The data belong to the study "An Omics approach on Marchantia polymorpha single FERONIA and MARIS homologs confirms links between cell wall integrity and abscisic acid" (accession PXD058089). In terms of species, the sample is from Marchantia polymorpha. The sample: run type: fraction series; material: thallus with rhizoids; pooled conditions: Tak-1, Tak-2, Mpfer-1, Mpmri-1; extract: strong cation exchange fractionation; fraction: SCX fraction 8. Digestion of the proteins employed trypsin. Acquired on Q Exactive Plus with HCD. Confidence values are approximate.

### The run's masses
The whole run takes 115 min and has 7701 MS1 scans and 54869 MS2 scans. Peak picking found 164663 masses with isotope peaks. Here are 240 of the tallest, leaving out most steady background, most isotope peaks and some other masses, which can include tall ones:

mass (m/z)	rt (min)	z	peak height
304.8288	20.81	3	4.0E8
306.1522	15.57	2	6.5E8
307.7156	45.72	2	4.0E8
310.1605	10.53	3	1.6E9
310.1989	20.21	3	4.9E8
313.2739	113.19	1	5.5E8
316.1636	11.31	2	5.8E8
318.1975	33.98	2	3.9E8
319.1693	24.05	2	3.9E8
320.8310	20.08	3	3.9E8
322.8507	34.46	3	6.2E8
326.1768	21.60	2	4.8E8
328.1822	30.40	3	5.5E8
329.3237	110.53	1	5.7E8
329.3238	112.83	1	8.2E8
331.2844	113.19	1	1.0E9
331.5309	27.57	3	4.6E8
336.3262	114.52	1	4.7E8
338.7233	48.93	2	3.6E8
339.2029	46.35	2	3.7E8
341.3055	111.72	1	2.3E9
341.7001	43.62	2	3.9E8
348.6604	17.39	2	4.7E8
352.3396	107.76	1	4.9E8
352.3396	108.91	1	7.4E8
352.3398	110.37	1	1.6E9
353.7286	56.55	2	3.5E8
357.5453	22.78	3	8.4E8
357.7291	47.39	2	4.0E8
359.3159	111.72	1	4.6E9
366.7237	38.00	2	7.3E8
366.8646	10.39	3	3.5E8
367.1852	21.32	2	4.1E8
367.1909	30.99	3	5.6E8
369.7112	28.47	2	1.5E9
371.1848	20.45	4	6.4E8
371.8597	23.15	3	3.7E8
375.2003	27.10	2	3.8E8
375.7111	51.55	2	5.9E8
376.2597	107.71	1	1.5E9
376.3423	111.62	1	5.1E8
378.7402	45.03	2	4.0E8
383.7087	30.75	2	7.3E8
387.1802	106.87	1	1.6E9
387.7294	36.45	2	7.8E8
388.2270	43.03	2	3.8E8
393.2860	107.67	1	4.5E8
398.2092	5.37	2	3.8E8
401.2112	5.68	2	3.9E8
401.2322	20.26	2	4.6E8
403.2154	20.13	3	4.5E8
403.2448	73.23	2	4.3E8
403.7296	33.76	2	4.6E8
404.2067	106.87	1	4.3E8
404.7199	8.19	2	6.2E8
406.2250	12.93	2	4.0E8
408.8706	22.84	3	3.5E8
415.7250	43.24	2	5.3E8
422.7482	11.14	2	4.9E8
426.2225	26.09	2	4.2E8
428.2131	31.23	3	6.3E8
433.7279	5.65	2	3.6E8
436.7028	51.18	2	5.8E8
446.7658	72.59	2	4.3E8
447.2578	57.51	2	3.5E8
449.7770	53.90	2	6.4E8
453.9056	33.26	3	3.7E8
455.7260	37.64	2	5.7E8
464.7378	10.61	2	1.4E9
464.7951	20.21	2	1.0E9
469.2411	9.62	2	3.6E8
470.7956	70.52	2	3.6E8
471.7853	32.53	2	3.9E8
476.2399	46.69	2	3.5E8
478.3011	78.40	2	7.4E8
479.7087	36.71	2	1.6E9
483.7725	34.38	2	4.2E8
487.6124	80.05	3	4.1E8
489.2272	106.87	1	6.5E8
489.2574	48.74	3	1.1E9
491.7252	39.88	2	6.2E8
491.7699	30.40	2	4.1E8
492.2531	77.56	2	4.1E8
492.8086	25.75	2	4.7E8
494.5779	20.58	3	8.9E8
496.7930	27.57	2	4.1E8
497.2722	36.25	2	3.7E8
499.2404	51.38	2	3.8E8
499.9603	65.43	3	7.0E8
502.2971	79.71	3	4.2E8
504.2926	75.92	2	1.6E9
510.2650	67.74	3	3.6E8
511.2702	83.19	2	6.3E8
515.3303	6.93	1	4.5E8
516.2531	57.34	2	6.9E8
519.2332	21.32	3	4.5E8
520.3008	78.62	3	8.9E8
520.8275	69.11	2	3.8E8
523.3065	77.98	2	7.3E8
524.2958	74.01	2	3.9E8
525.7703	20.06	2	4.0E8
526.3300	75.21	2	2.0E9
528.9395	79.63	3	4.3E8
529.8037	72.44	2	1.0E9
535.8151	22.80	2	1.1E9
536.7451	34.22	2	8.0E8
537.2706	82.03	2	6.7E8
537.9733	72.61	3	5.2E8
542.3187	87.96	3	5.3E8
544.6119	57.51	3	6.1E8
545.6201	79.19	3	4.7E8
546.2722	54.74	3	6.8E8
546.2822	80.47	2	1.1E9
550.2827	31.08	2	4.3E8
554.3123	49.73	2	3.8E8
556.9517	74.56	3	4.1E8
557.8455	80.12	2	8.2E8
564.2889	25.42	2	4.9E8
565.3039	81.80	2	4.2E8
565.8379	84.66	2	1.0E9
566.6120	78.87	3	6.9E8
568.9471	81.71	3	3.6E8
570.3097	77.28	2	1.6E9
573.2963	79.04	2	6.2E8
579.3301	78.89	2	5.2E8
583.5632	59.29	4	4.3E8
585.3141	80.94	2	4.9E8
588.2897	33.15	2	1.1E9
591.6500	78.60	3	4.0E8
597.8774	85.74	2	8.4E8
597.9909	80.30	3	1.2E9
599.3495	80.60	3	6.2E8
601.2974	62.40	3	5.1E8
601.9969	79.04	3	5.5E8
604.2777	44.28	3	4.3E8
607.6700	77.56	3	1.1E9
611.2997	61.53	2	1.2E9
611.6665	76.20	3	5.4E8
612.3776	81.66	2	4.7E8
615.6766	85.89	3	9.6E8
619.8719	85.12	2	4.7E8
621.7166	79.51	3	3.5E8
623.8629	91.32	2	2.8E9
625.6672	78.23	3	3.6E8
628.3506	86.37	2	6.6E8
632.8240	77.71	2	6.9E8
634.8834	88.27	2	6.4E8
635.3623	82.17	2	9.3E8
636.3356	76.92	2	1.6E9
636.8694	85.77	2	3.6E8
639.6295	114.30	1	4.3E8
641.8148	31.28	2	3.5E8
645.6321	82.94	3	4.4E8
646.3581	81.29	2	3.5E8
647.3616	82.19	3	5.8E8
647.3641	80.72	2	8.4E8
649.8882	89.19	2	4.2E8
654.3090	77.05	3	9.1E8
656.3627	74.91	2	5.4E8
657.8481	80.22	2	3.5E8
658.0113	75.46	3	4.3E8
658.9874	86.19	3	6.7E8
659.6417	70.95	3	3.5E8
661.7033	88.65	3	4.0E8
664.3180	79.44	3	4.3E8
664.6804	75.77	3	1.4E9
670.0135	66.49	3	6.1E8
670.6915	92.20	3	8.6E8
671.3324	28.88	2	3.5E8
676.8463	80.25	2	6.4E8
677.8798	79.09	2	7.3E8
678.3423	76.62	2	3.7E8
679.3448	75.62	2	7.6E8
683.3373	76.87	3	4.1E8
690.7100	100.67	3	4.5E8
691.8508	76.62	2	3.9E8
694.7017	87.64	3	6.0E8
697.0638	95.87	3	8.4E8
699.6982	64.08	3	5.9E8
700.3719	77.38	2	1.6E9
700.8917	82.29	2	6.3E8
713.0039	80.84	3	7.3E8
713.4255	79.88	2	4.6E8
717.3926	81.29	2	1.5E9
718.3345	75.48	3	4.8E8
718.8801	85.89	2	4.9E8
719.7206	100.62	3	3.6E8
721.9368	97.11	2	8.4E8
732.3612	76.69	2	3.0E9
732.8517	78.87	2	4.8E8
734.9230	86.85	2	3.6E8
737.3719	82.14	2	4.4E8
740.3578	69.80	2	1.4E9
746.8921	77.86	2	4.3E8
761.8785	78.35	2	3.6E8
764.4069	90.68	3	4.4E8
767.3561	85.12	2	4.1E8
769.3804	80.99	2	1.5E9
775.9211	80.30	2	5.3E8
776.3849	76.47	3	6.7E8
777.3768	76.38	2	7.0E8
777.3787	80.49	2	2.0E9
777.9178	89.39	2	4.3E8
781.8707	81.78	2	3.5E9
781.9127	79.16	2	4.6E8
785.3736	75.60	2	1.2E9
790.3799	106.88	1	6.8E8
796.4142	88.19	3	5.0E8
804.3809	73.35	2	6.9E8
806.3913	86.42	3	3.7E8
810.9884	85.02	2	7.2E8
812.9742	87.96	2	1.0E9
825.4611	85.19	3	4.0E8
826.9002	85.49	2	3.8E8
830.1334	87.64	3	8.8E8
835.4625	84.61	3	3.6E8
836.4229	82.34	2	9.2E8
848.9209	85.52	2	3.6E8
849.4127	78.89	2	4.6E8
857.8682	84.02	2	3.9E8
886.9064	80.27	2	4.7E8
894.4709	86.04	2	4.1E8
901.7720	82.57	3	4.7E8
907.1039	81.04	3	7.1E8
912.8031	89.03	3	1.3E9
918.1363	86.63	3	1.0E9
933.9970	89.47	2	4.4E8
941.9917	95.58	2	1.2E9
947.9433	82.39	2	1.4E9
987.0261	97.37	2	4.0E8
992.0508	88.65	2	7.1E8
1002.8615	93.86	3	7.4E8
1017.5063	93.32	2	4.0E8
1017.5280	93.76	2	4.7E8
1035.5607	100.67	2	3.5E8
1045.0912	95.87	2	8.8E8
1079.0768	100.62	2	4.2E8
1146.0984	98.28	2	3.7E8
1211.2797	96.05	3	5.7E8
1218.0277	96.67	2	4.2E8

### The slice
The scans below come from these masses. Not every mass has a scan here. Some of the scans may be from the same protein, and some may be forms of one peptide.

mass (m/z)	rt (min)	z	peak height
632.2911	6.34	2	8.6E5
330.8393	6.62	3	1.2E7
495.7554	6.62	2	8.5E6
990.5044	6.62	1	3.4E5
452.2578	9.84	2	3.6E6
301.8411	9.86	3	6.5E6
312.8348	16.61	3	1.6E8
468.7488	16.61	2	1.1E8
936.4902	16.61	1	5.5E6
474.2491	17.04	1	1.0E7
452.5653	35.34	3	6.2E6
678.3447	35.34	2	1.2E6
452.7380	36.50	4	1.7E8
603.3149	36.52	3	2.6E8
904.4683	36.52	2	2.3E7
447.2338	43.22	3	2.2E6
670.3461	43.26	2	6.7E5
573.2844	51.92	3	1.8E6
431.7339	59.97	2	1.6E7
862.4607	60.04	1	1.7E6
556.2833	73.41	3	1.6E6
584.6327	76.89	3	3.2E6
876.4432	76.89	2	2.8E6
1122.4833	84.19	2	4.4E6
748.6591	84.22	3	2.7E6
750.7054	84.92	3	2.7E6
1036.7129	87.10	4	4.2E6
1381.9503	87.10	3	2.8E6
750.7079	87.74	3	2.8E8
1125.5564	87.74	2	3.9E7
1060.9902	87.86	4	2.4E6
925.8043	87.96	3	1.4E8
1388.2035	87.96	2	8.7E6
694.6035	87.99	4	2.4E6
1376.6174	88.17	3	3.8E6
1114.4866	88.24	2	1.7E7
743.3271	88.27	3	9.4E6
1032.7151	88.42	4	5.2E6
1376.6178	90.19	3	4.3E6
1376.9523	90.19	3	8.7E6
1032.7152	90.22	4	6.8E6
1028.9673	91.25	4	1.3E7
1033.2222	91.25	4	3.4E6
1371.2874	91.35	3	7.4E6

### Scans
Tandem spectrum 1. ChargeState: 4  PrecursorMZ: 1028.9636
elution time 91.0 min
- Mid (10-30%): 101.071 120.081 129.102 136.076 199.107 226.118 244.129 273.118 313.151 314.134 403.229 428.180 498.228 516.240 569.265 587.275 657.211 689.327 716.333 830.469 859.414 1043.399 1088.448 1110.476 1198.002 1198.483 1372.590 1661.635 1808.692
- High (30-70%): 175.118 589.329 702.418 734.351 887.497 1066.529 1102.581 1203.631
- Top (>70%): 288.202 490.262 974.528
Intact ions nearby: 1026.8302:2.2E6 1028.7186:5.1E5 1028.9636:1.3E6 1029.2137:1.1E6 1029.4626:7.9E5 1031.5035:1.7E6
Putative peptide: AATSGQAFPQAVFDHWEMMSSDPTDNSTQSGQIVSDIR isolated at M+1
Estimated confidence: 75%
Competing matches: AATSGQAFPQ[Deamidated]AVFDHWEMMSSDPTDNSTQSGQIVSDIR, 5%; AATSGQAFPQAVFDHWEMMSSDPTDN[Deamidated]STQSGQIVSDIR, 5%
Fragment annotation (best match):
- y2, 288.202
- y9, 974.528
- y4, 490.262
- y5, 589.329
- y8, 887.497
- y1, 175.118
- y10, 1102.581
- y6, 702.418
- y11, 1203.631
- b8, 734.351
- b8-H2O, 716.333
- b7, 587.275
- internal-DPT, 314.134
- y3, 403.229
- internal-PT, 199.107
- b4-H2O, 313.151
- internal-SGQ, 273.118
- b3, 244.129
- internal-PTDN, 428.180
- b22++, 1198.002
- y7, 830.469
- imm. F, 120.081
- b7-H2O, 569.265
- y16++, 859.414
- b3-H2O, 226.118
- b6-H2O, 498.228
- imm. Q, 101.071
- b6, 516.240
- b20-NH3++, 1088.448

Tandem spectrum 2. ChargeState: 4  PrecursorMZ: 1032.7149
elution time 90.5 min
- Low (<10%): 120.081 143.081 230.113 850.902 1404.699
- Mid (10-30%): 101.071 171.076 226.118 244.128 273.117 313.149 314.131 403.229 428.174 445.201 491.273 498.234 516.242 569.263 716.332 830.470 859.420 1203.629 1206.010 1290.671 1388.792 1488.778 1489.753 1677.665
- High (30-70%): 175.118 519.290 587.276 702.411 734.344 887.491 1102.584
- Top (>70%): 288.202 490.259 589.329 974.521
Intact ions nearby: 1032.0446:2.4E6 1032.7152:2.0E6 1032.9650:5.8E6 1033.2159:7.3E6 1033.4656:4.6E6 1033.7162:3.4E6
Putative peptide: AATSGQAFPQAVFDHWEM[Oxidation]MSSDPTDNSTQSGQIVSDIR
Estimated confidence: 50%
Competing matches: AATSGQAFPQAVFDHWEMM[Oxidation]SSDPTDNSTQSGQIVSDIR, 50%
Fragment annotation (best match):
- y2, 288.202
- y9, 974.521
- y4, 490.259
- y5, 589.329
- y8, 887.491
- y6, 702.411
- y10, 1102.584
- y1, 175.118
- b8, 734.344
- b7, 587.276
- y11, 1203.629
- b8-H2O, 716.332
- y3, 403.229
- internal-PTDN, 428.174
- y16++, 859.420
- b7-H2O, 569.263
- internal-DPT, 314.131
- y7, 830.470
- internal-SGQ, 273.117
- b6, 516.242
- imm. Q, 101.071
- b22++, 1206.010
- b6-H2O, 498.234
- b3, 244.128
- y12, 1290.671
- b4-H2O, 313.149
- b3-H2O, 226.118
- b2, 143.081
- internal-TQ, 230.113
- y16-NH3++, 850.902
- imm. F, 120.081
- y13, 1404.699

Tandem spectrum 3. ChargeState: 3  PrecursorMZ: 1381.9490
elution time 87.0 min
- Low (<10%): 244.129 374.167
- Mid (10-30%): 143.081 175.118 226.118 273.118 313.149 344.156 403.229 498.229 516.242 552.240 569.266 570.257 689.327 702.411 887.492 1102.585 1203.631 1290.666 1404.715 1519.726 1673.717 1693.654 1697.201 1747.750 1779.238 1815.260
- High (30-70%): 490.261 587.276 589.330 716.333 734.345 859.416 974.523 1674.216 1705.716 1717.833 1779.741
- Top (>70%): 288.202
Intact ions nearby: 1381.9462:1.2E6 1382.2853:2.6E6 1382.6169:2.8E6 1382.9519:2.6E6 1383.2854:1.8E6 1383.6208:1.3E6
Putative peptide: AATSGQAFPQAVFDHWEM[Oxidation]M[Oxidation]SSDPTDNSTQSGQIVSDIR
Estimated confidence: 98%
Fragment annotation:
- y2, 288.202
- y4, 490.261
- y16, 1717.833
- b7, 587.276
- b8, 734.345
- y9, 974.523
- y5, 589.330
- y16++, 859.416
- b8-H2O, 716.333
- y1, 175.118
- y8, 887.492
- b7-H2O, 569.266
- y13, 1404.715
- y6, 702.411
- y11, 1203.631
- b6-H2O, 498.229
- b6, 516.242
- y10, 1102.585
- y12, 1290.666
- b4-H2O, 313.149
- internal-SGQA, 344.156
- b7-NH3, 570.257
- internal-SGQ, 273.118
- b3-H2O, 226.118
- b2, 143.081
- y14, 1519.726
- y3, 403.229
- b3, 244.129
- internal-TSGQ, 374.167

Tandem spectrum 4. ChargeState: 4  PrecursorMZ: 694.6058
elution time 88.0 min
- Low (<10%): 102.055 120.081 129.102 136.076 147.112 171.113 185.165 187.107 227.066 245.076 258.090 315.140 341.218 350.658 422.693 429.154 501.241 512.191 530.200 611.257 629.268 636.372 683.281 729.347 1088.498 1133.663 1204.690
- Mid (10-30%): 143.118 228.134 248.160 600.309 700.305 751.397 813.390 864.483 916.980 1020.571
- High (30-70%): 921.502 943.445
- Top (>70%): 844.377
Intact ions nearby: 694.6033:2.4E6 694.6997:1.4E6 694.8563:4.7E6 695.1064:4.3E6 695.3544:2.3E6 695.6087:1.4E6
Putative peptide: RQESVEDVPC[Carbamidomethyl]GNTVALVGLDQFITK
Estimated confidence: 99%
Fragment annotation:
- b7, 844.377
- y8, 921.502
- b8, 943.445
- b5, 600.309
- y17++, 916.980
- y6, 751.397
- y9, 1020.571
- y2, 248.160
- internal-VA-CO, 143.118
- y7, 864.483
- y11, 1204.690
- internal-ED, 245.076
- internal-VA, 171.113
- internal-PC[Carbamidomethyl]GN, 429.154
- b6, 729.347
- y1, 147.112
- y5, 636.372
- y1-H2O, 129.102
- internal-PC[Carbamidomethyl], 258.090
- b7++, 422.693
- internal-PC[Carbamidomethyl]GNT, 530.200
- internal-PC[Carbamidomethyl]GNTV, 629.268
- imm. E, 102.055
- internal-SV, 187.107
- imm. F, 120.081
- y10, 1133.663
- internal-ED-H2O, 227.066
- b4, 501.241
- internal-ALVG, 341.218

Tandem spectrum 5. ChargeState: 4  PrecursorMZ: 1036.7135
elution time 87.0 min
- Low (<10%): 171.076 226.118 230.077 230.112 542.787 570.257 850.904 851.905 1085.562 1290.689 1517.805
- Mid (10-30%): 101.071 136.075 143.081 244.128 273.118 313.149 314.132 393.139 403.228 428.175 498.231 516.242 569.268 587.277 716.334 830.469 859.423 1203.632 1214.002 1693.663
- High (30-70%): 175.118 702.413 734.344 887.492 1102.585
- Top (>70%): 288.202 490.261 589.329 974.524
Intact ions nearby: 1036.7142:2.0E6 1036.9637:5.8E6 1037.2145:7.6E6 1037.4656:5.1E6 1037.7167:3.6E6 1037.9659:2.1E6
The same neutral mass as scan 3, in a different charge state and at about the same time. Recurring here: that scan's y4, y5, y6, y8, y9, y10, y11 and y16++.
Putative peptide: AATSGQAFPQAVFDHWEM[Oxidation]M[Oxidation]SSDPTDNSTQSGQIVSDIR
Estimated confidence: 90%
Fragment annotation:
- y2, 288.202
- y9, 974.524
- y4, 490.261
- y5, 589.329
- y8, 887.492
- y6, 702.413
- y1, 175.118
- y10, 1102.585
- b8, 734.344
- y11, 1203.632
- b8-H2O, 716.334
- b7, 587.277
- b22++, 1214.002
- internal-PTDN, 428.175
- y7, 830.469
- internal-SGQ, 273.118
- internal-DPT, 314.132
- y3, 403.228
- b6, 516.242
- b6-H2O, 498.231
- b3, 244.128
- y16++, 859.423
- imm. Q, 101.071
- b7-H2O, 569.268
- b2, 143.081
- b4-H2O, 313.149
- b3-H2O, 226.118
- internal-DN, 230.077
- y10-NH3, 1085.562
- internal-TQ, 230.112
- y16-NH3++, 850.904
- y10-H2O++, 542.787

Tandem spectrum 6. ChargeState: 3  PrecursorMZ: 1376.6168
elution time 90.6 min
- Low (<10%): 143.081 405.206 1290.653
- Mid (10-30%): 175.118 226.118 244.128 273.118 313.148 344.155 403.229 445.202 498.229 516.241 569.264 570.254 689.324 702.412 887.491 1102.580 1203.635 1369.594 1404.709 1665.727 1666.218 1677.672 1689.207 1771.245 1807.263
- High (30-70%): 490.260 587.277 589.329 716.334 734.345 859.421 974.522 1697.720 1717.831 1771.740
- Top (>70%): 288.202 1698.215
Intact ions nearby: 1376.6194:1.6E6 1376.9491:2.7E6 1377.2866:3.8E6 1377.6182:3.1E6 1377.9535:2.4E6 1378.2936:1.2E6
Putative peptide: AATSGQAFPQAVFDHWEM[Oxidation]MSSDPTDNSTQSGQIVSDIR
Estimated confidence: 45%
Competing matches: AATSGQAFPQAVFDHWEMM[Oxidation]SSDPTDNSTQSGQIVSDIR, 40%
Fragment annotation (best match):
- y2, 288.202
- y4, 490.260
- b7, 587.277
- b8, 734.345
- y16, 1717.831
- y5, 589.329
- b8-H2O, 716.334
- y9, 974.522
- y16++, 859.421
- y1, 175.118
- y8, 887.491
- b6, 516.241
- y6, 702.412
- b7-H2O, 569.264
- y13, 1404.709
- y10, 1102.580
- b6-H2O, 498.229
- b3, 244.128
- y11, 1203.635
- internal-SGQ, 273.118
- b4-H2O, 313.148
- y3, 403.229
- internal-SGQA, 344.155
- b7-NH3, 570.254
- b3-H2O, 226.118
- y12, 1290.653
- b2, 143.081

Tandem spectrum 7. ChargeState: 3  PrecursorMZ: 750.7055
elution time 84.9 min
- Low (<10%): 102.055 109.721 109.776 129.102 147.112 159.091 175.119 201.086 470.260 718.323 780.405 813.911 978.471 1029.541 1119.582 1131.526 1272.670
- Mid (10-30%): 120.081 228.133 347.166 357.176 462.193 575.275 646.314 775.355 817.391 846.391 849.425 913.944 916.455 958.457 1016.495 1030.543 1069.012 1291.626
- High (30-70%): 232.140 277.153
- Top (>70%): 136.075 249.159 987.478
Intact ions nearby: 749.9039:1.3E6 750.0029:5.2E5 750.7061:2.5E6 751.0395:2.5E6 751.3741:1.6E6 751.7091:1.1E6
Putative peptide: LYFEARPLEDGLAEAIDDGR
Estimated confidence: 99%
Fragment annotation:
- y18++, 987.478
- a2, 249.159
- imm. Y, 136.075
- b2, 277.153
- y2, 232.140
- y6, 646.314
- y17++, 913.944
- y10, 1016.495
- y16++, 849.425
- y7, 775.355
- imm. F, 120.081
- y8, 846.391
- y3, 347.166
- internal-DGLA, 357.176
- y19++, 1069.012
- y5, 575.275
- y4, 462.193
- b11, 1291.626
- y1, 175.119
- internal-EA, 201.086
- y11, 1131.526
- b6, 780.405
- y18-H2O++, 978.471
- y15++, 813.911
- b9, 1119.582
- imm. E, 102.055

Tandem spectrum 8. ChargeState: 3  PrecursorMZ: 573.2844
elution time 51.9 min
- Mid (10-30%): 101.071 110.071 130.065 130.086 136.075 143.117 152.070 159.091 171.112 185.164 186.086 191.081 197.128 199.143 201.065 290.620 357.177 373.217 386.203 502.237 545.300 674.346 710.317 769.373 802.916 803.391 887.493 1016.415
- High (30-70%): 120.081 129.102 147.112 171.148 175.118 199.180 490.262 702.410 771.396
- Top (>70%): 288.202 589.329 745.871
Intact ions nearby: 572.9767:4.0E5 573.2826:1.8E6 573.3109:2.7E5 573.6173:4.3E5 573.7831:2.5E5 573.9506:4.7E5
Against scan 5, this peptide measures about 2425.99 Da lighter. The peaks in common include scan 5's y1, y2, y4, y5, y6 and y8.
Putative peptide: PTDNSTQSGQIVSDIR
Estimated confidence: 90%
Fragment annotation:
- y2, 288.202
- y5, 589.329
- y4, 490.262
- y6, 702.410
- y1, 175.118
- y3-NH3, 386.203
- imm. Q, 101.071
- a2, 171.112
- b10, 1016.415
- y8, 887.493

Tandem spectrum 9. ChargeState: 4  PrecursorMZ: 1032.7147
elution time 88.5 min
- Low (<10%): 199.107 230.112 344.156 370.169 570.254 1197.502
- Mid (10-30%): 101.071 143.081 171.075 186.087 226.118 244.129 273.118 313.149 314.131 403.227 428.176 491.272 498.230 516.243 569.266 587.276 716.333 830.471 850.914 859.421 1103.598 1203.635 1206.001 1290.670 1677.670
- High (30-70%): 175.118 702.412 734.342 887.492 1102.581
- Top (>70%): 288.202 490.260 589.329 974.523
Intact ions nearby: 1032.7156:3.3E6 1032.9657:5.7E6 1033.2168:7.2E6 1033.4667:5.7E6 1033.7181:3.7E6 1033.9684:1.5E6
Putative peptide: AATSGQAFPQAVFDHWEM[Oxidation]MSSDPTDNSTQSGQIVSDIR
Estimated confidence: 45%
Competing matches: AATSGQAFPQAVFDHWEMM[Oxidation]SSDPTDNSTQSGQIVSDIR, 45%
Fragment annotation (best match):
- y2, 288.202
- y4, 490.260
- y9, 974.523
- y5, 589.329
- y8, 887.492
- y6, 702.412
- y10, 1102.581
- y1, 175.118
- b8, 734.342
- b7, 587.276
- b8-H2O, 716.333
- internal-PTDN, 428.176
- y11, 1203.635
- y16++, 859.421
- b22++, 1206.001
- internal-SGQ, 273.118
- b6, 516.243
- imm. Q, 101.071
- b4-H2O, 313.149
- b2, 143.081
- internal-DPT, 314.131
- b7-H2O, 569.266
- b3-H2O, 226.118
- y7, 830.471
- y3, 403.227
- y16-NH3++, 850.914
- b6-H2O, 498.230
- b3, 244.129
- internal-GQ, 186.087
- y12, 1290.670
- internal-SGQA, 344.156
- internal-PT, 199.107
- b5-H2O, 370.169
- internal-TQ, 230.112
- b7-NH3, 570.254

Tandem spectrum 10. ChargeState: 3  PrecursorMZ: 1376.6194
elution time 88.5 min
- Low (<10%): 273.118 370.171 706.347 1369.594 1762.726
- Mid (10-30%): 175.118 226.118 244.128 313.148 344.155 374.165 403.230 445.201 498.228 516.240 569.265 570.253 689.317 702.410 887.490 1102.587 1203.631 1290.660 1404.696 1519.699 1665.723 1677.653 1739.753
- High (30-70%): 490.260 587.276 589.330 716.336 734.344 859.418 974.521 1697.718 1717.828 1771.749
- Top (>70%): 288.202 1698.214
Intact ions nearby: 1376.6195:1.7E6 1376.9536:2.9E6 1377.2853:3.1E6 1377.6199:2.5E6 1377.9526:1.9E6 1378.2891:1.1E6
Putative peptide: AATSGQAFPQAVFDHWEM[Oxidation]MSSDPTDNSTQSGQIVSDIR
Estimated confidence: 45%
Competing matches: AATSGQAFPQAVFDHWEMM[Oxidation]SSDPTDNSTQSGQIVSDIR, 40%
Fragment annotation (best match):
- y2, 288.202
- y4, 490.260
- y16, 1717.828
- b7, 587.276
- b8, 734.344
- y5, 589.330
- y9, 974.521
- b8-H2O, 716.336
- y16++, 859.418
- y6, 702.410
- y1, 175.118
- y8, 887.490
- y13, 1404.696
- b6, 516.240
- b7-H2O, 569.265
- y12, 1290.660
- b6-H2O, 498.228
- y11, 1203.631
- y10, 1102.587
- b7-NH3, 570.253
- b3, 244.128
- y3, 403.230
- b4-H2O, 313.148
- b3-H2O, 226.118
- internal-SGQA, 344.155
- internal-TSGQ, 374.165
- b5-H2O, 370.171
- internal-SGQ, 273.118
- a8, 706.347

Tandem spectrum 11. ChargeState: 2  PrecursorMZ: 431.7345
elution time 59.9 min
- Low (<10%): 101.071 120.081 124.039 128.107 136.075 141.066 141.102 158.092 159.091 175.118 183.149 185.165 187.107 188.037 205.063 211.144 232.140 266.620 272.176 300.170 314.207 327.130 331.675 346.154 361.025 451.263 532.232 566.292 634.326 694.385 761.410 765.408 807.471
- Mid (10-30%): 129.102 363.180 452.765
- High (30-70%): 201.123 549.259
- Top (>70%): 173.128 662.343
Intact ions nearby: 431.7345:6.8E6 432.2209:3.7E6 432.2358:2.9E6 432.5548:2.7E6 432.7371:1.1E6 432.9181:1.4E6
Putative peptide: TVIWMGR
Estimated confidence: 99%
Fragment annotation:
- a2, 173.128
- y5, 662.343
- y4, 549.259
- b2, 201.123
- y3, 363.180
- y1, 175.118
- internal-IW, 300.170
- y3-NH3, 346.154
- internal-IW-CO, 272.176
- y2, 232.140
- imm. W, 159.091
- y5++, 331.675
- y4-NH3, 532.232
- y4-NH3++, 266.620
- y1-NH3, 158.092
- b3, 314.207
- y6, 761.410
Probably mixed in: GM[Oxidation]ADPLKDYIR (3+), giving b2 205.063, y3 451.263, y4 566.292, y5 694.385, y6 807.471

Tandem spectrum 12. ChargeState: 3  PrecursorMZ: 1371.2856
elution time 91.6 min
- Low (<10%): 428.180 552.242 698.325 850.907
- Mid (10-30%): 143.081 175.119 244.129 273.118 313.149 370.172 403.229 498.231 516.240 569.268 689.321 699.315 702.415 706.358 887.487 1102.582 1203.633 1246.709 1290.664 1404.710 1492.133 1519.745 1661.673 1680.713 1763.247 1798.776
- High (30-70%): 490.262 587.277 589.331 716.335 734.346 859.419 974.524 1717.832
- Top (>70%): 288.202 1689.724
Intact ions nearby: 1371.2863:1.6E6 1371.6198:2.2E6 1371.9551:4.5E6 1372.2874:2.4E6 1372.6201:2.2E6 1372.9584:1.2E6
Compared with scan 5, the neutral mass is about 31.99 Da lighter. The peaks in common include that scan's y4, y5, y6, y8, y9, y10, y11 and y16++.
Putative peptide: AATSGQAFPQAVFDHWEMMSSDPTDNSTQSGQIVSDIR
Estimated confidence: 99%
Fragment annotation:
- y2, 288.202
- y16++, 859.419
- y16, 1717.832
- y4, 490.262
- b8, 734.346
- b7, 587.277
- y9, 974.524
- b8-H2O, 716.335
- y5, 589.331
- y13, 1404.710
- y8, 887.487
- y1, 175.119
- b7-H2O, 569.268
- y6, 702.415
- b6, 516.240
- b6-H2O, 498.231
- y11, 1203.633
- y10, 1102.582
- y12, 1290.664
- b4-H2O, 313.149
- internal-SGQ, 273.118
- b3, 244.129
- y26++, 1492.133
- b2, 143.081
- y14, 1519.745
- b5-H2O, 370.172
- y3, 403.229
- y16-NH3++, 850.907
- internal-PTDN, 428.180

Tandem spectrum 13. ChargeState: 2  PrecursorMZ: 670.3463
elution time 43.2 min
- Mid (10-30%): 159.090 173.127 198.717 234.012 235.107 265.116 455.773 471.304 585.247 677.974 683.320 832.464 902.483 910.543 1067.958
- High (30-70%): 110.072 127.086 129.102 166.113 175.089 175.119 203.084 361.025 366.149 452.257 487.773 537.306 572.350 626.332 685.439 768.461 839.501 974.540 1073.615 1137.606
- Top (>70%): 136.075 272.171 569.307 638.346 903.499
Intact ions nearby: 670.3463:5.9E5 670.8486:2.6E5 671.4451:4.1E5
Putative peptide: AMYAAM[Oxidation]LTAKPR
Estimated confidence: 99%
Fragment annotation:
- y10++, 569.307
- imm. Y, 136.075
- y8, 903.499
- y2, 272.171
- precursor-CH4SO++, 638.346
- b2, 203.084
- b3, 366.149
- y5, 572.350
- y10-CH4SO++, 537.306
- y9++, 487.773
- y6, 685.439
- y1, 175.119
- y9, 974.540
- y10-CH4SO, 1073.615
- y10, 1137.606
- y8++, 452.257
- a2, 175.089
- y9-CH4SO, 910.543
- y4, 471.304
- internal-YA, 235.107
- y9-CH4SO++, 455.773
- y7, 832.464

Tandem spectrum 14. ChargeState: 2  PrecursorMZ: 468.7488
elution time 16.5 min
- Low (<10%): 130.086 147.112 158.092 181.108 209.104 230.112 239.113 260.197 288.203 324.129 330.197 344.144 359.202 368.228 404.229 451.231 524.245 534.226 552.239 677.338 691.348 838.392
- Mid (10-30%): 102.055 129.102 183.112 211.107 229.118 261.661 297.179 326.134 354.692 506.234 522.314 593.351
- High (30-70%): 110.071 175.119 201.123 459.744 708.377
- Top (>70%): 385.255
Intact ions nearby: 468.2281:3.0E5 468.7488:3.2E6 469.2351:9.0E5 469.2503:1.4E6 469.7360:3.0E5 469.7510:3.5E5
Putative peptide: EVDAHPIR
Estimated confidence: 99%
Fragment annotation:
- y3, 385.255
- a2, 201.123
- y6, 708.377
- imm. H, 110.071
- y1, 175.119
- precursor-H2O++, 459.744
- y4, 522.314
- y5, 593.351
- y4++, 261.661
- b3-H2O, 326.134
- y6++, 354.692
- b2-H2O, 211.107
- b2, 229.118
- y5++, 297.179
- a1, 102.055
- b5-H2O, 534.226
- internal-AH, 209.104
- y7++, 404.229
- internal-DAH, 324.129
- y3-NH3, 368.228
- a5, 524.245
- y2, 288.203
- b3, 344.144
- y6-NH3, 691.348
- b5, 552.239
- y1-NH3, 158.092
- internal-AH-CO, 181.108

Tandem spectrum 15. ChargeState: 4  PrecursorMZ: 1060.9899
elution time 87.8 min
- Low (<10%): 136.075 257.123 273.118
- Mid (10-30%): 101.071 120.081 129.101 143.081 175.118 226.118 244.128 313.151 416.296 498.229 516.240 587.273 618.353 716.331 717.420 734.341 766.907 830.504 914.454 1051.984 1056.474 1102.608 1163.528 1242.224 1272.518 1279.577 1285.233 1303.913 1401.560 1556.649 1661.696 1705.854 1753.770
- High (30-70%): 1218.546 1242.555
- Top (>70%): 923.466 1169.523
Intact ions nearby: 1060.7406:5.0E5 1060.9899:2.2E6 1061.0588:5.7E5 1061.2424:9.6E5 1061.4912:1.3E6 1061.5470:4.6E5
Putative peptide: AATSGQAFPQAVFDHWEMMSSDPTDNSTQSGQIVSDIRK isolated at M+1
Estimated confidence: 90%
Fragment annotation:
- y31+++, 1169.523
- y17++, 923.466
- y33+++ 13C, 1242.555
- y32+++, 1218.546
- b3, 244.128
- y3, 416.296
- y14++, 766.907
- b4-H2O, 313.151
- b2, 143.081
- y33+++, 1242.224
- y1-H2O, 129.101
- b3-H2O, 226.118
- b6, 516.240
- precursor-NH3++++, 1056.474
- b8-H2O, 716.331
- y5, 618.353
- y17-H2O++, 914.454
- imm. F, 120.081
- y10, 1102.608
- imm. Q, 101.071
- y31++, 1753.770
- y6, 717.420
- y35+++, 1303.913
- b8, 734.341
- y7, 830.504
- b6-H2O, 498.229
- b7, 587.273
- internal-SGQ, 273.118
- internal-GQA, 257.123

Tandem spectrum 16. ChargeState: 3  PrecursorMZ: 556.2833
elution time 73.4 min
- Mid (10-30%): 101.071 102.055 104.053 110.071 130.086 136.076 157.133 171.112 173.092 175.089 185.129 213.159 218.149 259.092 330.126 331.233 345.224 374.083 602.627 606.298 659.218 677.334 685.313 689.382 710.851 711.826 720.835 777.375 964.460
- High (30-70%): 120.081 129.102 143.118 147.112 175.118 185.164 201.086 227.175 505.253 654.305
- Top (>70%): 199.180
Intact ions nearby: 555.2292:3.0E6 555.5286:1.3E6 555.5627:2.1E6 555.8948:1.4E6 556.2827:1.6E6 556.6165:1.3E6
Putative peptide: ILAEEFGW[Dioxidation]DKDLAK
Estimated confidence: 85%
Fragment annotation:
- a2, 199.180
- y1-H2O, 129.102
- imm. F, 120.081
- y1, 147.112
- b2, 227.175
- y1-NH3, 130.086
- y12++, 720.835
- imm. E, 102.055
- y6, 689.382
- internal-AEE, 330.126
- y2, 218.149
- y12-H2O++, 711.826
- y11++, 685.313
- y3, 331.233
- y13++, 777.375

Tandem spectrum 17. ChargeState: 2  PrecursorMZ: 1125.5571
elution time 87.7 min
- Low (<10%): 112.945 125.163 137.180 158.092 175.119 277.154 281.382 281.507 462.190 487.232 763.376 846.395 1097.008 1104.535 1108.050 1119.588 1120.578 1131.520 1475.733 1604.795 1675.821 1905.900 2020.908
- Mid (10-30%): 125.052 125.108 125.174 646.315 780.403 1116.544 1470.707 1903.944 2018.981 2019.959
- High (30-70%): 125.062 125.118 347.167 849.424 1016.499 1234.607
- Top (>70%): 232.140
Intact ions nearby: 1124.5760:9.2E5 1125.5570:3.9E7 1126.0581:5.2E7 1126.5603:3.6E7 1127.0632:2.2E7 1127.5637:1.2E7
Same neutral mass as scan 7, at another charge, but 3 min later. Shared peaks include that scan's y2, y3, y4, y6, y8, y10, y11 and y16++.
Putative peptide: LYFEARPLEDGLAEAIDDGR
Estimated confidence: 99%
Fragment annotation:
- y2, 232.140
- y10, 1016.499
- b10, 1234.607
- y3, 347.167
- y16++, 849.424
- b18, 2018.981
- b17, 1903.944
- y6, 646.315
- y14, 1470.707
- b6, 780.403
- precursor-H2O++, 1116.544
- b14, 1604.795
- b9, 1119.588
- y11, 1131.520
- y1, 175.119
- y4, 462.190
- b2, 277.154
- y1-NH3, 158.092
- y8, 846.395
- b6-NH3, 763.376
- b15, 1675.821

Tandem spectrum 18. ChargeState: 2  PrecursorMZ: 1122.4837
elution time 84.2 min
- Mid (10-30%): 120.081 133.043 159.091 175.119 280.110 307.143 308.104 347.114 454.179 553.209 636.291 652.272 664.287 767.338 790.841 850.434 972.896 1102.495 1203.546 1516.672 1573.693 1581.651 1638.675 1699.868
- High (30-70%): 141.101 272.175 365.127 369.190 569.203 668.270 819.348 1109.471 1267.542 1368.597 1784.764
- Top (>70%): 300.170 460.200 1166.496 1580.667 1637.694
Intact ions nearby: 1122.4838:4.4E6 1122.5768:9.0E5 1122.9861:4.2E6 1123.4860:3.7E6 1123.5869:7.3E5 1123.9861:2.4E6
Putative peptide: IWC[Carbamidomethyl]FGPDTTGPNMVVDM[Oxidation]C[Carbamidomethyl]K
Estimated confidence: 99%
Fragment annotation:
- b3, 460.200
- b2, 300.170
- y10, 1166.496
- y15, 1637.694
- y14, 1580.667
- y4, 569.203
- y11, 1267.542
- y5, 668.270
- a2, 272.175
- y9, 1109.471
- y15++, 819.348
- internal-C[Carbamidomethyl]FG, 365.127
- y12, 1368.597
- y16, 1784.764
- y2, 307.143
- y15-CH4SO, 1573.693
- internal-C[Carbamidomethyl]F-CO, 280.110
- y14-CH4SO, 1516.672
- y14++, 790.841
- imm. C(cam), 133.043
- y10-CH4SO, 1102.495
- y17++, 972.896
- imm. W, 159.091
- y3, 454.179
- internal-C[Carbamidomethyl]F, 308.104
- b5, 664.287
- y6, 767.338
- internal-WC[Carbamidomethyl], 347.114
- a5, 636.291
- y11-CH4SO, 1203.546
- imm. F, 120.081

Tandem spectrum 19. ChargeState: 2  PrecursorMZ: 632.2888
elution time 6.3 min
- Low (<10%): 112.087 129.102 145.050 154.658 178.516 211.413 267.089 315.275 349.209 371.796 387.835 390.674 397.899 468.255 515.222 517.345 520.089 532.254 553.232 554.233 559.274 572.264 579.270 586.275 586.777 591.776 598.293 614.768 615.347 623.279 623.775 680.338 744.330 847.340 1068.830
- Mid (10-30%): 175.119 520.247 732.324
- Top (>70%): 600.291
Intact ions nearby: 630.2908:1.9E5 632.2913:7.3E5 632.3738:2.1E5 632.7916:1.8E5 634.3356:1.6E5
Putative peptide: IM[Oxidation]RDPDSGNSR
Estimated confidence: 60%
Fragment annotation:
- precursor-CH4SO++, 600.291
- y7, 732.324
- y1, 175.119
- y5, 520.247
- b6-CH4SO, 680.338
- b4-CH4SO, 468.255
- b4, 532.254
- precursor-NH3++, 623.775
- b6, 744.330
- precursor-H2O++, 623.279
- b4-NH3, 515.222
- imm. R-NH3, 112.087

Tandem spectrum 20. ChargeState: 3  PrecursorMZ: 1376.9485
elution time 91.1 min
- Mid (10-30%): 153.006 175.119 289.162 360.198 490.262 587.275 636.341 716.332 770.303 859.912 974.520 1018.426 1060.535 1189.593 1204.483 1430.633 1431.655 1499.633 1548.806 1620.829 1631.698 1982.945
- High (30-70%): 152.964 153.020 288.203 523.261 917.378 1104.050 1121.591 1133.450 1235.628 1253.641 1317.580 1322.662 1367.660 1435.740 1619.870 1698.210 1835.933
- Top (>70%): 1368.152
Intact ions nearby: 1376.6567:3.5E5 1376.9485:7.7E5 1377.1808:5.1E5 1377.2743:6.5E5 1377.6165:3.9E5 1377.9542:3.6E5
Putative peptide: AATSGQAFPQAVFDHWEM[Oxidation]MSSDPTDN[Deamidated]STQSGQIVSDIR
Estimated confidence: 15%
Competing matches: AATSGQAFPQAVFDHWEMM[Oxidation]SSDPTDN[Deamidated]STQSGQIVSDIR, 15%; AATSGQAFPQAVFDHWEM[Oxidation]MSSDPTDNSTQ[Deamidated]SGQIVSDIR, 10%; AATSGQAFPQAVFDHW[Oxidation]EMMSSDPTDN[Deamidated]STQSGQIVSDIR, 5%
Fragment annotation (best match):
- y2, 288.203
- y1, 175.119
- y4, 490.262
- b7, 587.275
- y9, 974.520
- y16++, 859.912
- b8-H2O, 716.332

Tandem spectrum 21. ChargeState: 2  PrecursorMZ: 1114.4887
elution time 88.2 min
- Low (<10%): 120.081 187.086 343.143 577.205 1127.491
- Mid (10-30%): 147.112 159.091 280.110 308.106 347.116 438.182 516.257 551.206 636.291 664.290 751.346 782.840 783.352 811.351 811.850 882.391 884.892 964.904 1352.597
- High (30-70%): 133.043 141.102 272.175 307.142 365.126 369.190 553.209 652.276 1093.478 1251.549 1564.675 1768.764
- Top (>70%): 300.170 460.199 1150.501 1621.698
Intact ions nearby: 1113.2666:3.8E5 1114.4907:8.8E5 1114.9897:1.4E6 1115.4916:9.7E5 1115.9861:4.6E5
Relative to scan 18, the neutral mass is about 15.99 Da lighter. Shared peaks include that scan's b2, b3, b5 and y2. Moved by the same mass: that scan's y3 to 438.182, y4 to 553.209, y5 to 652.276, y6 to 751.346, y9 to 1093.478.
Putative peptide: IWC[Carbamidomethyl]FGPDTTGPNMVVDMC[Carbamidomethyl]K
Estimated confidence: 99%
Fragment annotation:
- b2, 300.170
- b3, 460.199
- y15, 1621.698
- y10, 1150.501
- y4, 553.209
- y14, 1564.675
- y5, 652.276
- y2, 307.142
- y11, 1251.549
- y9, 1093.478
- a2, 272.175
- y16, 1768.764
- internal-C[Carbamidomethyl]FG, 365.126
- imm. C(cam), 133.043
- y3, 438.182
- internal-C[Carbamidomethyl]F-CO, 280.110
- y6, 751.346
- y12, 1352.597
- imm. W, 159.091
- internal-WC[Carbamidomethyl], 347.116
- y14++, 782.840
- b5, 664.290
- internal-C[Carbamidomethyl]F, 308.106
- y15++ 13C, 811.850
- y7, 882.391
- y15++, 811.351
- y16++, 884.892
- y17++, 964.904
- a5, 636.291
- y1, 147.112
- internal-WC[Carbamidomethyl]FG, 551.206
- imm. F, 120.081
- internal-PNM, 343.143

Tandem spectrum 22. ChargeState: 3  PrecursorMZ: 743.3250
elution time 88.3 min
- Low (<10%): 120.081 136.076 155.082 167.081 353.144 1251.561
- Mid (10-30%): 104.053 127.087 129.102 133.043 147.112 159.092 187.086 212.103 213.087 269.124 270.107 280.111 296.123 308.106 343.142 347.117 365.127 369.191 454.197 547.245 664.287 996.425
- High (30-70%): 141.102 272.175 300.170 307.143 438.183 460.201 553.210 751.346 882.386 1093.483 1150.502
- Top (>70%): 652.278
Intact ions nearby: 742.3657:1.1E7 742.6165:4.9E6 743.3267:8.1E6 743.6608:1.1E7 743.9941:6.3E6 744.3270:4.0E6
Same neutral mass as scan 21, at another charge and at about the same time. Shared peaks include scan 21's y3, y4, y5, y6, y7, y9, y10 and y11.
Putative peptide: IWC[Carbamidomethyl]FGPDTTGPNMVVDMC[Carbamidomethyl]K
Estimated confidence: 99%
Fragment annotation:
- y5, 652.278
- y6, 751.346
- b2, 300.170
- y4, 553.210
- y2, 307.143
- a2, 272.175
- b3, 460.201
- y7, 882.386
- y3, 438.183
- y10, 1150.502
- y9, 1093.483
- y9++, 547.245
- internal-PN, 212.103
- imm. M, 104.053
- imm. C(cam), 133.043
- imm. W, 159.092
- y8, 996.425
- internal-C[Carbamidomethyl]FG, 365.127
- internal-GPN, 269.124
- y1, 147.112
- internal-PNM, 343.142
- internal-C[Carbamidomethyl]F-CO, 280.111
- y1-H2O, 129.102
- b5, 664.287
- internal-PD, 213.087
- internal-GPD, 270.107
- internal-C[Carbamidomethyl]F, 308.106
- internal-GP-CO, 127.087
- internal-WC[Carbamidomethyl], 347.117
- internal-GP, 155.082
- imm. F, 120.081
- y11, 1251.561

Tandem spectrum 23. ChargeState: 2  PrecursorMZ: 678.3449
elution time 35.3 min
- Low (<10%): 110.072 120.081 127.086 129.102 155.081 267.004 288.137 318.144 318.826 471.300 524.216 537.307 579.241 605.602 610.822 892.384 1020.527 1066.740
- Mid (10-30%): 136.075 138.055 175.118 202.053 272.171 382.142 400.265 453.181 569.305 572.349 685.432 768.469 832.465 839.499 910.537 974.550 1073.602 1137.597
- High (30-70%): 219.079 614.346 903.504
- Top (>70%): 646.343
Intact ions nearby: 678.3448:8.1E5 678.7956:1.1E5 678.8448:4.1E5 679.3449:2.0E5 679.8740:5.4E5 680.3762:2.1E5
Compared with scan 13, this peptide measures about 16.00 Da heavier. Shared peaks include that scan's y4, y5, y6, y7, y8, y9, y10 and y10++. Shifted by that mass: that scan's b2 to 219.079, b3 to 382.142.
Putative peptide: AM[Oxidation]YAAM[Oxidation]LTAKPR
Estimated confidence: 99%
Fragment annotation:
- precursor-CH4SO++, 646.343
- b2, 219.079
- y8, 903.504
- y2, 272.171
- y10, 1137.597
- b3, 382.142
- y5, 572.349
- y10-CH4SO, 1073.602
- y9, 974.550
- y10++, 569.305
- y6, 685.432
- y7, 832.465
- y9-CH4SO, 910.537
- y7-CH4SO, 768.469
- imm. Y, 136.075
- b4, 453.181
- y3, 400.265
- y1, 175.118
- y4, 471.300
- b2-CH4SO, 155.081
- y10-CH4SO++, 537.307
- b3-CH4SO, 318.144
- b5, 524.216

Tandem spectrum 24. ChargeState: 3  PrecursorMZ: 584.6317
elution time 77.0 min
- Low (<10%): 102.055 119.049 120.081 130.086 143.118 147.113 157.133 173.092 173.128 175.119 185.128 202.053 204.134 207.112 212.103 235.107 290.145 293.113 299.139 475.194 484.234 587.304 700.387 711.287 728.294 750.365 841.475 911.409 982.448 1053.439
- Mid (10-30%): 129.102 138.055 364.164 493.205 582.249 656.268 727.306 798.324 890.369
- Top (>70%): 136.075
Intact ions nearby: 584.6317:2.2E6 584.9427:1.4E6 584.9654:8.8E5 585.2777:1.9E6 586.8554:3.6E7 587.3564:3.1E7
Putative peptide: GLKEQITALSEYEDR
Estimated confidence: 99%
Fragment annotation:
- imm. Y, 136.075
- y6, 798.324
- y4, 582.249
- internal-AL, 185.128
- internal-AL-CO, 157.133
- y1, 175.119
- imm. E, 102.055
- y5, 711.287
- a2, 143.118
- y7, 911.409
- b8, 841.475
- y8, 982.448
- y2, 290.145
- internal-EY, 293.113
- internal-TA, 173.092

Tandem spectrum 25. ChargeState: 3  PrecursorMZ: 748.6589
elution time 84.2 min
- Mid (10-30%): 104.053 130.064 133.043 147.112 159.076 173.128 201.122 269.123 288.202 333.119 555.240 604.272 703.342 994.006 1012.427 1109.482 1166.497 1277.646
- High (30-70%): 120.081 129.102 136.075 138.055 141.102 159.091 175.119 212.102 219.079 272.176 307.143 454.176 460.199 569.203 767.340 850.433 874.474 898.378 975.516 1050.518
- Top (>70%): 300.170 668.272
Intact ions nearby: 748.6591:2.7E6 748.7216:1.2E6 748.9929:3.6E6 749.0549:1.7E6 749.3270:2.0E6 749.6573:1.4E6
Same neutral mass as scan 18, in a different charge state and at about the same time. The peaks in common include that scan's b3, y2, y3, y4, y5, y6, y9 and y10.
Putative peptide: IWC[Carbamidomethyl]FGPDTTGPNMVVDM[Oxidation]C[Carbamidomethyl]K
Estimated confidence: 99%
Fragment annotation:
- y5, 668.272
- b2, 300.170
- y6, 767.340
- y4, 569.203
- b3, 460.199
- imm. F, 120.081
- a2, 272.176
- internal-PN, 212.102
- y7, 898.378
- imm. W, 159.091
- y3-NH3++, 219.079
- y2, 307.143
- y1-H2O, 129.102
- y3, 454.176
- y1, 147.112
- y9++, 555.240
- y10, 1166.497
- internal-GPN, 269.123
- y9, 1109.482
- internal-TG, 159.076
- y6-CH4SO, 703.342
- imm. C(cam), 133.043
- y5-CH4SO, 604.272
- y8, 1012.427
- imm. M, 104.053

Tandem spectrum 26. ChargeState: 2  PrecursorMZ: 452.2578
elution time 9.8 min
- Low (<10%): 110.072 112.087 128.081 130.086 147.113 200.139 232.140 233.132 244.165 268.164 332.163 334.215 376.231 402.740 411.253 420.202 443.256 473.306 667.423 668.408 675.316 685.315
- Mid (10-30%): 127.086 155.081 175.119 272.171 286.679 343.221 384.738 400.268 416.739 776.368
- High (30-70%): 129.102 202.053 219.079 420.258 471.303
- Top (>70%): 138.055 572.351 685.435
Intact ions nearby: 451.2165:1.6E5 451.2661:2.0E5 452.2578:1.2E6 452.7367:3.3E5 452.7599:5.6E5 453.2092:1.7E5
Against scan 13, the neutral mass is about 436.18 Da lighter. The peaks in common include that scan's y1, y2, y4, y5 and y6.
Putative peptide: AM[Oxidation]LTAKPR
Estimated confidence: 99%
Fragment annotation:
- y6, 685.435
- y5, 572.351
- precursor-CH4SO++, 420.258
- b2, 219.079
- y4, 471.303
- y6++, 343.221
- b2-CH4SO, 155.081
- y7++, 416.739
- y2, 272.171
- y1, 175.119
- y7-CH4SO++, 384.738
- y5++, 286.679
- y3, 400.268
- precursor-H2O++, 443.256
- b3, 332.163
- b3-CH4SO, 268.164
- y6-H2O++, 334.215
- y6-NH3, 668.408
- internal-AK, 200.139
- imm. R-NH3, 112.087
- y6-H2O, 667.423

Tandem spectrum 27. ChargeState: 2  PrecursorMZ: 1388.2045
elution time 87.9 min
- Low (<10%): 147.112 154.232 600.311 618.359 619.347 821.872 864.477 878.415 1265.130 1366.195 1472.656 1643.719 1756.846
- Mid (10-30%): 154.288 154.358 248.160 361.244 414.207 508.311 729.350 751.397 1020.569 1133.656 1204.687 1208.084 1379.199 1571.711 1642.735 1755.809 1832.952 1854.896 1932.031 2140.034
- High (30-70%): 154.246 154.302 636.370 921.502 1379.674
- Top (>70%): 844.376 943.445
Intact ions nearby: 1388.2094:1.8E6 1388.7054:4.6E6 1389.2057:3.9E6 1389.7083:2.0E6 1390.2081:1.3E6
The same neutral mass as scan 4, in a different charge state and at about the same time. Shared peaks include scan 4's y2, y5, y6, y7, y8, y9, y10 and y11.
Putative peptide: RQESVEDVPC[Carbamidomethyl]GNTVALVGLDQFITK
Estimated confidence: 99%
Fragment annotation:
- b7, 844.376
- b8, 943.445
- y8, 921.502
- precursor-NH3++, 1379.674
- y5, 636.370
- b17, 1854.896
- y17, 1832.952
- y18, 1932.031
- precursor-H2O++, 1379.199
- y9, 1020.569
- b14, 1571.711
- y6, 751.397
- y11, 1204.687
- y3, 361.244
- y4, 508.311
- y2, 248.160
- b3, 414.207
- b16, 1755.809
- b6, 729.350
- b15, 1642.735
- b20, 2140.034
- y10, 1133.656
- b22++, 1208.084
- b15++, 821.872
- y5-NH3, 619.347
- b5, 600.311
- y1, 147.112
- b16++, 878.415
- b13, 1472.656
- y5-H2O, 618.359
- y7, 864.477

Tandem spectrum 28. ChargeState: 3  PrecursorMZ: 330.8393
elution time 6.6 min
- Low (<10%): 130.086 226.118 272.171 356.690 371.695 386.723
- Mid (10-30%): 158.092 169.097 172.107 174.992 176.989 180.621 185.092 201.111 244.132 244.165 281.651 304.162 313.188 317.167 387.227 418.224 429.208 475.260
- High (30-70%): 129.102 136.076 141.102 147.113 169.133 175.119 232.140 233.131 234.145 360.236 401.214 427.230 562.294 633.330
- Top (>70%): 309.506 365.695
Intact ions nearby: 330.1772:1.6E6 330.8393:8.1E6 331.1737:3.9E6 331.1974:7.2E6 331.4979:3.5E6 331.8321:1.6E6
Putative peptide: M[Oxidation]IPASDKGR
Estimated confidence: 99%
Fragment annotation:
- y7++, 365.695
- precursor-CH4SO+++, 309.506
- a2, 233.131
- y6, 633.330
- y5, 562.294
- y2, 232.140
- y1, 175.119
- y3, 360.236
- y7+++, 244.132
- y3-NH3++, 172.107
- y4, 475.260
- y6++, 317.167
- y3++, 180.621
- y5++, 281.651
- y1-NH3, 158.092
- y7-H2O++, 356.690

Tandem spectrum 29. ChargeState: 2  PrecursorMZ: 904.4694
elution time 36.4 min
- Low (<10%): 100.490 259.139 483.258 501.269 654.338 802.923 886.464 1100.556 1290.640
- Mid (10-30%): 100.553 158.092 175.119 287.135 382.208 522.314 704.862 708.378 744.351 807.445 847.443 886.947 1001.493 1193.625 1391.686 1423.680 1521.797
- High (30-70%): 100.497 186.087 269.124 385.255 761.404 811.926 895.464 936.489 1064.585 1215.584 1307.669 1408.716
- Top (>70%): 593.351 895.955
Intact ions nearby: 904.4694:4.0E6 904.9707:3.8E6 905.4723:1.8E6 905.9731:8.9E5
Compared with scan 14, this peptide measures about 871.44 Da heavier. Shared peaks include scan 14's y1, y3, y4, y5 and y6. Moved by the same mass: scan 14's b2 to 1100.556 (b10 here), b3 to 1215.584 (b11 here), b5 to 1423.680 (b13 here).
Putative peptide: NATLTNEKEVDAHPIR
Estimated confidence: 99%
Fragment annotation:
- precursor-NH3++, 895.955
- y5, 593.351
- y3, 385.255
- y14++, 811.926
- precursor-H2O++, 895.464
- y12, 1408.716
- b3-H2O, 269.124
- y9, 1064.585
- y11, 1307.669
- y8, 936.489
- b11, 1215.584
- b2, 186.087
- y13++, 761.404
- y12++, 704.862
- y6, 708.378
- b3, 287.135
- b13, 1423.680
- y7, 807.445
- b4-H2O, 382.208
- y1, 175.119
- y4, 522.314
- y10, 1193.625
- y13, 1521.797
- y15++, 847.443
- y12-NH3, 1391.686
- a2, 158.092
- b7, 744.351
- b9, 1001.493
- y14-H2O++, 802.923
- y11-NH3, 1290.640
- b10, 1100.556
- b5-H2O, 483.258
- b5, 501.269
- y11++, 654.338
- a3, 259.139

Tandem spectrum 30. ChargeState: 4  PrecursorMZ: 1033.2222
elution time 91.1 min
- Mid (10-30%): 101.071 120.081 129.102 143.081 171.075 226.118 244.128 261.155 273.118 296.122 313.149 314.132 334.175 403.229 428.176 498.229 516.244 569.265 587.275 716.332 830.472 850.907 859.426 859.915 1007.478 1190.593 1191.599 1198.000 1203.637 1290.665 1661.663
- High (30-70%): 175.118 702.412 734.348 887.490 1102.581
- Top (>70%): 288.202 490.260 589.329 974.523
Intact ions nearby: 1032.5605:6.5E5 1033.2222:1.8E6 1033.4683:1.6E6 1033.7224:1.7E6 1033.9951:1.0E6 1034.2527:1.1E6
Putative peptide: AATSGQAFPQAVFDHWEM[Oxidation]MSSDPTDNSTQSGQIVSDIR isolated at M+2
Estimated confidence: 35%
Competing matches: AATSGQAFPQAVFDHWEMM[Oxidation]SSDPTDNSTQSGQIVSDIR isolated at M+2, 35%; AATSGQAFPQAVFDHW[Oxidation]EMMSSDPTDNSTQSGQIVSDIR isolated at M+2, 15%
Fragment annotation (best match):
- y2, 288.202
- y9, 974.523
- y4, 490.260
- y5, 589.329
- y8, 887.490
- y6, 702.412
- y10, 1102.581
- y1, 175.118
- b8, 734.348
- b7, 587.275
- y11, 1203.637
- y12, 1290.665
- b8-H2O, 716.332
- y3, 403.229
- internal-PTDN, 428.176
- b4-H2O, 313.149
- internal-DPT, 314.132
- internal-SGQ, 273.118
- b6, 516.244
- y16++, 859.426
- b7-H2O, 569.265
- b3, 244.128
- y7, 830.472
- y16-NH3++, 850.907
- imm. Q, 101.071
- b3-H2O, 226.118
- b6-H2O, 498.229
- imm. F, 120.081
- internal-DPT-H2O, 296.122
- b2, 143.081

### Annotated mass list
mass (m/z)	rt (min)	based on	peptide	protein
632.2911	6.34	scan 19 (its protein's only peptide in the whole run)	IM[Oxidation]RDPDSGNSR (uncertain)	Splicing factor 3B subunit 4 (A0A176VIZ8), if the peptide is right (rests on one peptide)
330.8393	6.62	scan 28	M[Oxidation]IPASDKGR	Tr-type G domain-containing protein (A0A176VGF7)
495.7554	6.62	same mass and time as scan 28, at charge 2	M[Oxidation]IPASDKGR	Tr-type G domain-containing protein (A0A176VGF7)
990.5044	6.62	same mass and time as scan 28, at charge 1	M[Oxidation]IPASDKGR	Tr-type G domain-containing protein (A0A176VGF7)
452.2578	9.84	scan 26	AM[Oxidation]LTAKPR	Tr-type G domain-containing protein (A0A176VGF7)
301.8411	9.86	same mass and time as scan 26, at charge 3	AM[Oxidation]LTAKPR	Tr-type G domain-containing protein (A0A176VGF7)
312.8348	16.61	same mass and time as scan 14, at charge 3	EVDAHPIR	Tr-type G domain-containing protein (A0A176VGF7)
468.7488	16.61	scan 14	EVDAHPIR	Tr-type G domain-containing protein (A0A176VGF7)
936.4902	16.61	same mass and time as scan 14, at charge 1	EVDAHPIR	Tr-type G domain-containing protein (A0A176VGF7)
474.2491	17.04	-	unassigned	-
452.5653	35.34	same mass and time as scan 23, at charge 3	AM[Oxidation]YAAM[Oxidation]LTAKPR	Tr-type G domain-containing protein (A0A176VGF7)
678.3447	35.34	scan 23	AM[Oxidation]YAAM[Oxidation]LTAKPR	Tr-type G domain-containing protein (A0A176VGF7)
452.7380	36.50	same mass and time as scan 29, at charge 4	NATLTNEKEVDAHPIR	Tr-type G domain-containing protein (A0A176VGF7)
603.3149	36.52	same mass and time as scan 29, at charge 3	NATLTNEKEVDAHPIR	Tr-type G domain-containing protein (A0A176VGF7)
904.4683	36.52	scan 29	NATLTNEKEVDAHPIR	Tr-type G domain-containing protein (A0A176VGF7)
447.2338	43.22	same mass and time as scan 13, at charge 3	AMYAAM[Oxidation]LTAKPR	Tr-type G domain-containing protein (A0A176VGF7)
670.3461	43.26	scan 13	AMYAAM[Oxidation]LTAKPR	Tr-type G domain-containing protein (A0A176VGF7)
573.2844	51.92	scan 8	PTDNSTQSGQIVSDIR	Tr-type G domain-containing protein (A0A176VGF7)
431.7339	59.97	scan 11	TVIWMGR	Tr-type G domain-containing protein (A0A176VGF7)
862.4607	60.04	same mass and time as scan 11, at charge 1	TVIWMGR	Tr-type G domain-containing protein (A0A176VGF7)
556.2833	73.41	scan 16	ILAEEFGW[Dioxidation]DKDLAK	Tr-type G domain-containing protein (A0A176VGF7)
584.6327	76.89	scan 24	GLKEQITALSEYEDR	Tr-type G domain-containing protein (A0A176VGF7)
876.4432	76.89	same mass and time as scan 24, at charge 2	GLKEQITALSEYEDR	Tr-type G domain-containing protein (A0A176VGF7)
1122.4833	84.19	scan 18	IWC[Carbamidomethyl]FGPDTTGPNMVVDM[Oxidation]C[Carbamidomethyl]K	Tr-type G domain-containing protein (A0A176VGF7)
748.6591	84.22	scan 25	IWC[Carbamidomethyl]FGPDTTGPNMVVDM[Oxidation]C[Carbamidomethyl]K	Tr-type G domain-containing protein (A0A176VGF7)
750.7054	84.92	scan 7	LYFEARPLEDGLAEAIDDGR	Tr-type G domain-containing protein (A0A176VGF7)
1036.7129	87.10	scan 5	AATSGQAFPQAVFDHWEM[Oxidation]M[Oxidation]SSDPTDNSTQSGQIVSDIR	Tr-type G domain-containing protein (A0A176VGF7)
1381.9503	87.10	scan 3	AATSGQAFPQAVFDHWEM[Oxidation]M[Oxidation]SSDPTDNSTQSGQIVSDIR	Tr-type G domain-containing protein (A0A176VGF7)
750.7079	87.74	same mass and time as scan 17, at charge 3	LYFEARPLEDGLAEAIDDGR	Tr-type G domain-containing protein (A0A176VGF7)
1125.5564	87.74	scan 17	LYFEARPLEDGLAEAIDDGR	Tr-type G domain-containing protein (A0A176VGF7)
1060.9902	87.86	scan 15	AATSGQAFPQAVFDHWEMMSSDPTDNSTQSGQIVSDIRK isolated at M+1	Tr-type G domain-containing protein (A0A176VGF7)
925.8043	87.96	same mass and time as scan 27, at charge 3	RQESVEDVPC[Carbamidomethyl]GNTVALVGLDQFITK	Tr-type G domain-containing protein (A0A176VGF7)
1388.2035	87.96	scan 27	RQESVEDVPC[Carbamidomethyl]GNTVALVGLDQFITK	Tr-type G domain-containing protein (A0A176VGF7)
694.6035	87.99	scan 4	RQESVEDVPC[Carbamidomethyl]GNTVALVGLDQFITK	Tr-type G domain-containing protein (A0A176VGF7)
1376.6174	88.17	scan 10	AATSGQAFPQAVFDHWEM[Oxidation]MSSDPTDNSTQSGQIVSDIR (site uncertain)	Tr-type G domain-containing protein (A0A176VGF7)
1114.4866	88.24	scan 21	IWC[Carbamidomethyl]FGPDTTGPNMVVDMC[Carbamidomethyl]K	Tr-type G domain-containing protein (A0A176VGF7)
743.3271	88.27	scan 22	IWC[Carbamidomethyl]FGPDTTGPNMVVDMC[Carbamidomethyl]K	Tr-type G domain-containing protein (A0A176VGF7)
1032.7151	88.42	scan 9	AATSGQAFPQAVFDHWEM[Oxidation]MSSDPTDNSTQSGQIVSDIR (site uncertain)	Tr-type G domain-containing protein (A0A176VGF7)
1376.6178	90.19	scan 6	AATSGQAFPQAVFDHWEM[Oxidation]MSSDPTDNSTQSGQIVSDIR (site uncertain)	Tr-type G domain-containing protein (A0A176VGF7)
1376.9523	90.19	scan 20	AATSGQAFPQAVFDHWEM[Oxidation]MSSDPTDN[Deamidated]STQSGQIVSDIR (only a guess)	Tr-type G domain-containing protein (A0A176VGF7), if the peptide is right
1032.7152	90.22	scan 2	AATSGQAFPQAVFDHWEM[Oxidation]MSSDPTDNSTQSGQIVSDIR (site uncertain)	Tr-type G domain-containing protein (A0A176VGF7)
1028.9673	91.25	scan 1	AATSGQAFPQAVFDHWEMMSSDPTDNSTQSGQIVSDIR isolated at M+1 (uncertain)	Tr-type G domain-containing protein (A0A176VGF7)
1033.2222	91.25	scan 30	AATSGQAFPQAVFDHWEM[Oxidation]MSSDPTDNSTQSGQIVSDIR isolated at M+2 (only a guess)	Tr-type G domain-containing protein (A0A176VGF7), if the peptide is right
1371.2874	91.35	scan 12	AATSGQAFPQAVFDHWEMMSSDPTDNSTQSGQIVSDIR	Tr-type G domain-containing protein (A0A176VGF7)

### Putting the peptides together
- Scans 1, 2, 3, 4, 5, 6, 7, 8, 9, 10, 11, 12, 13, 14, 15, 16, 17, 18, 21, 22, 23, 24, 25, 26, 27, 28 and 29: 14 peptides of Tr-type G domain-containing protein (AXG93_1040s1360, A0A176VGF7). These scans cover residues 383-391, 432-479, 587-606, 619-632, 634-652, 713-724, 787-825 and 828-842 of its 843 residues. Scans 20 and 30 may belong here too.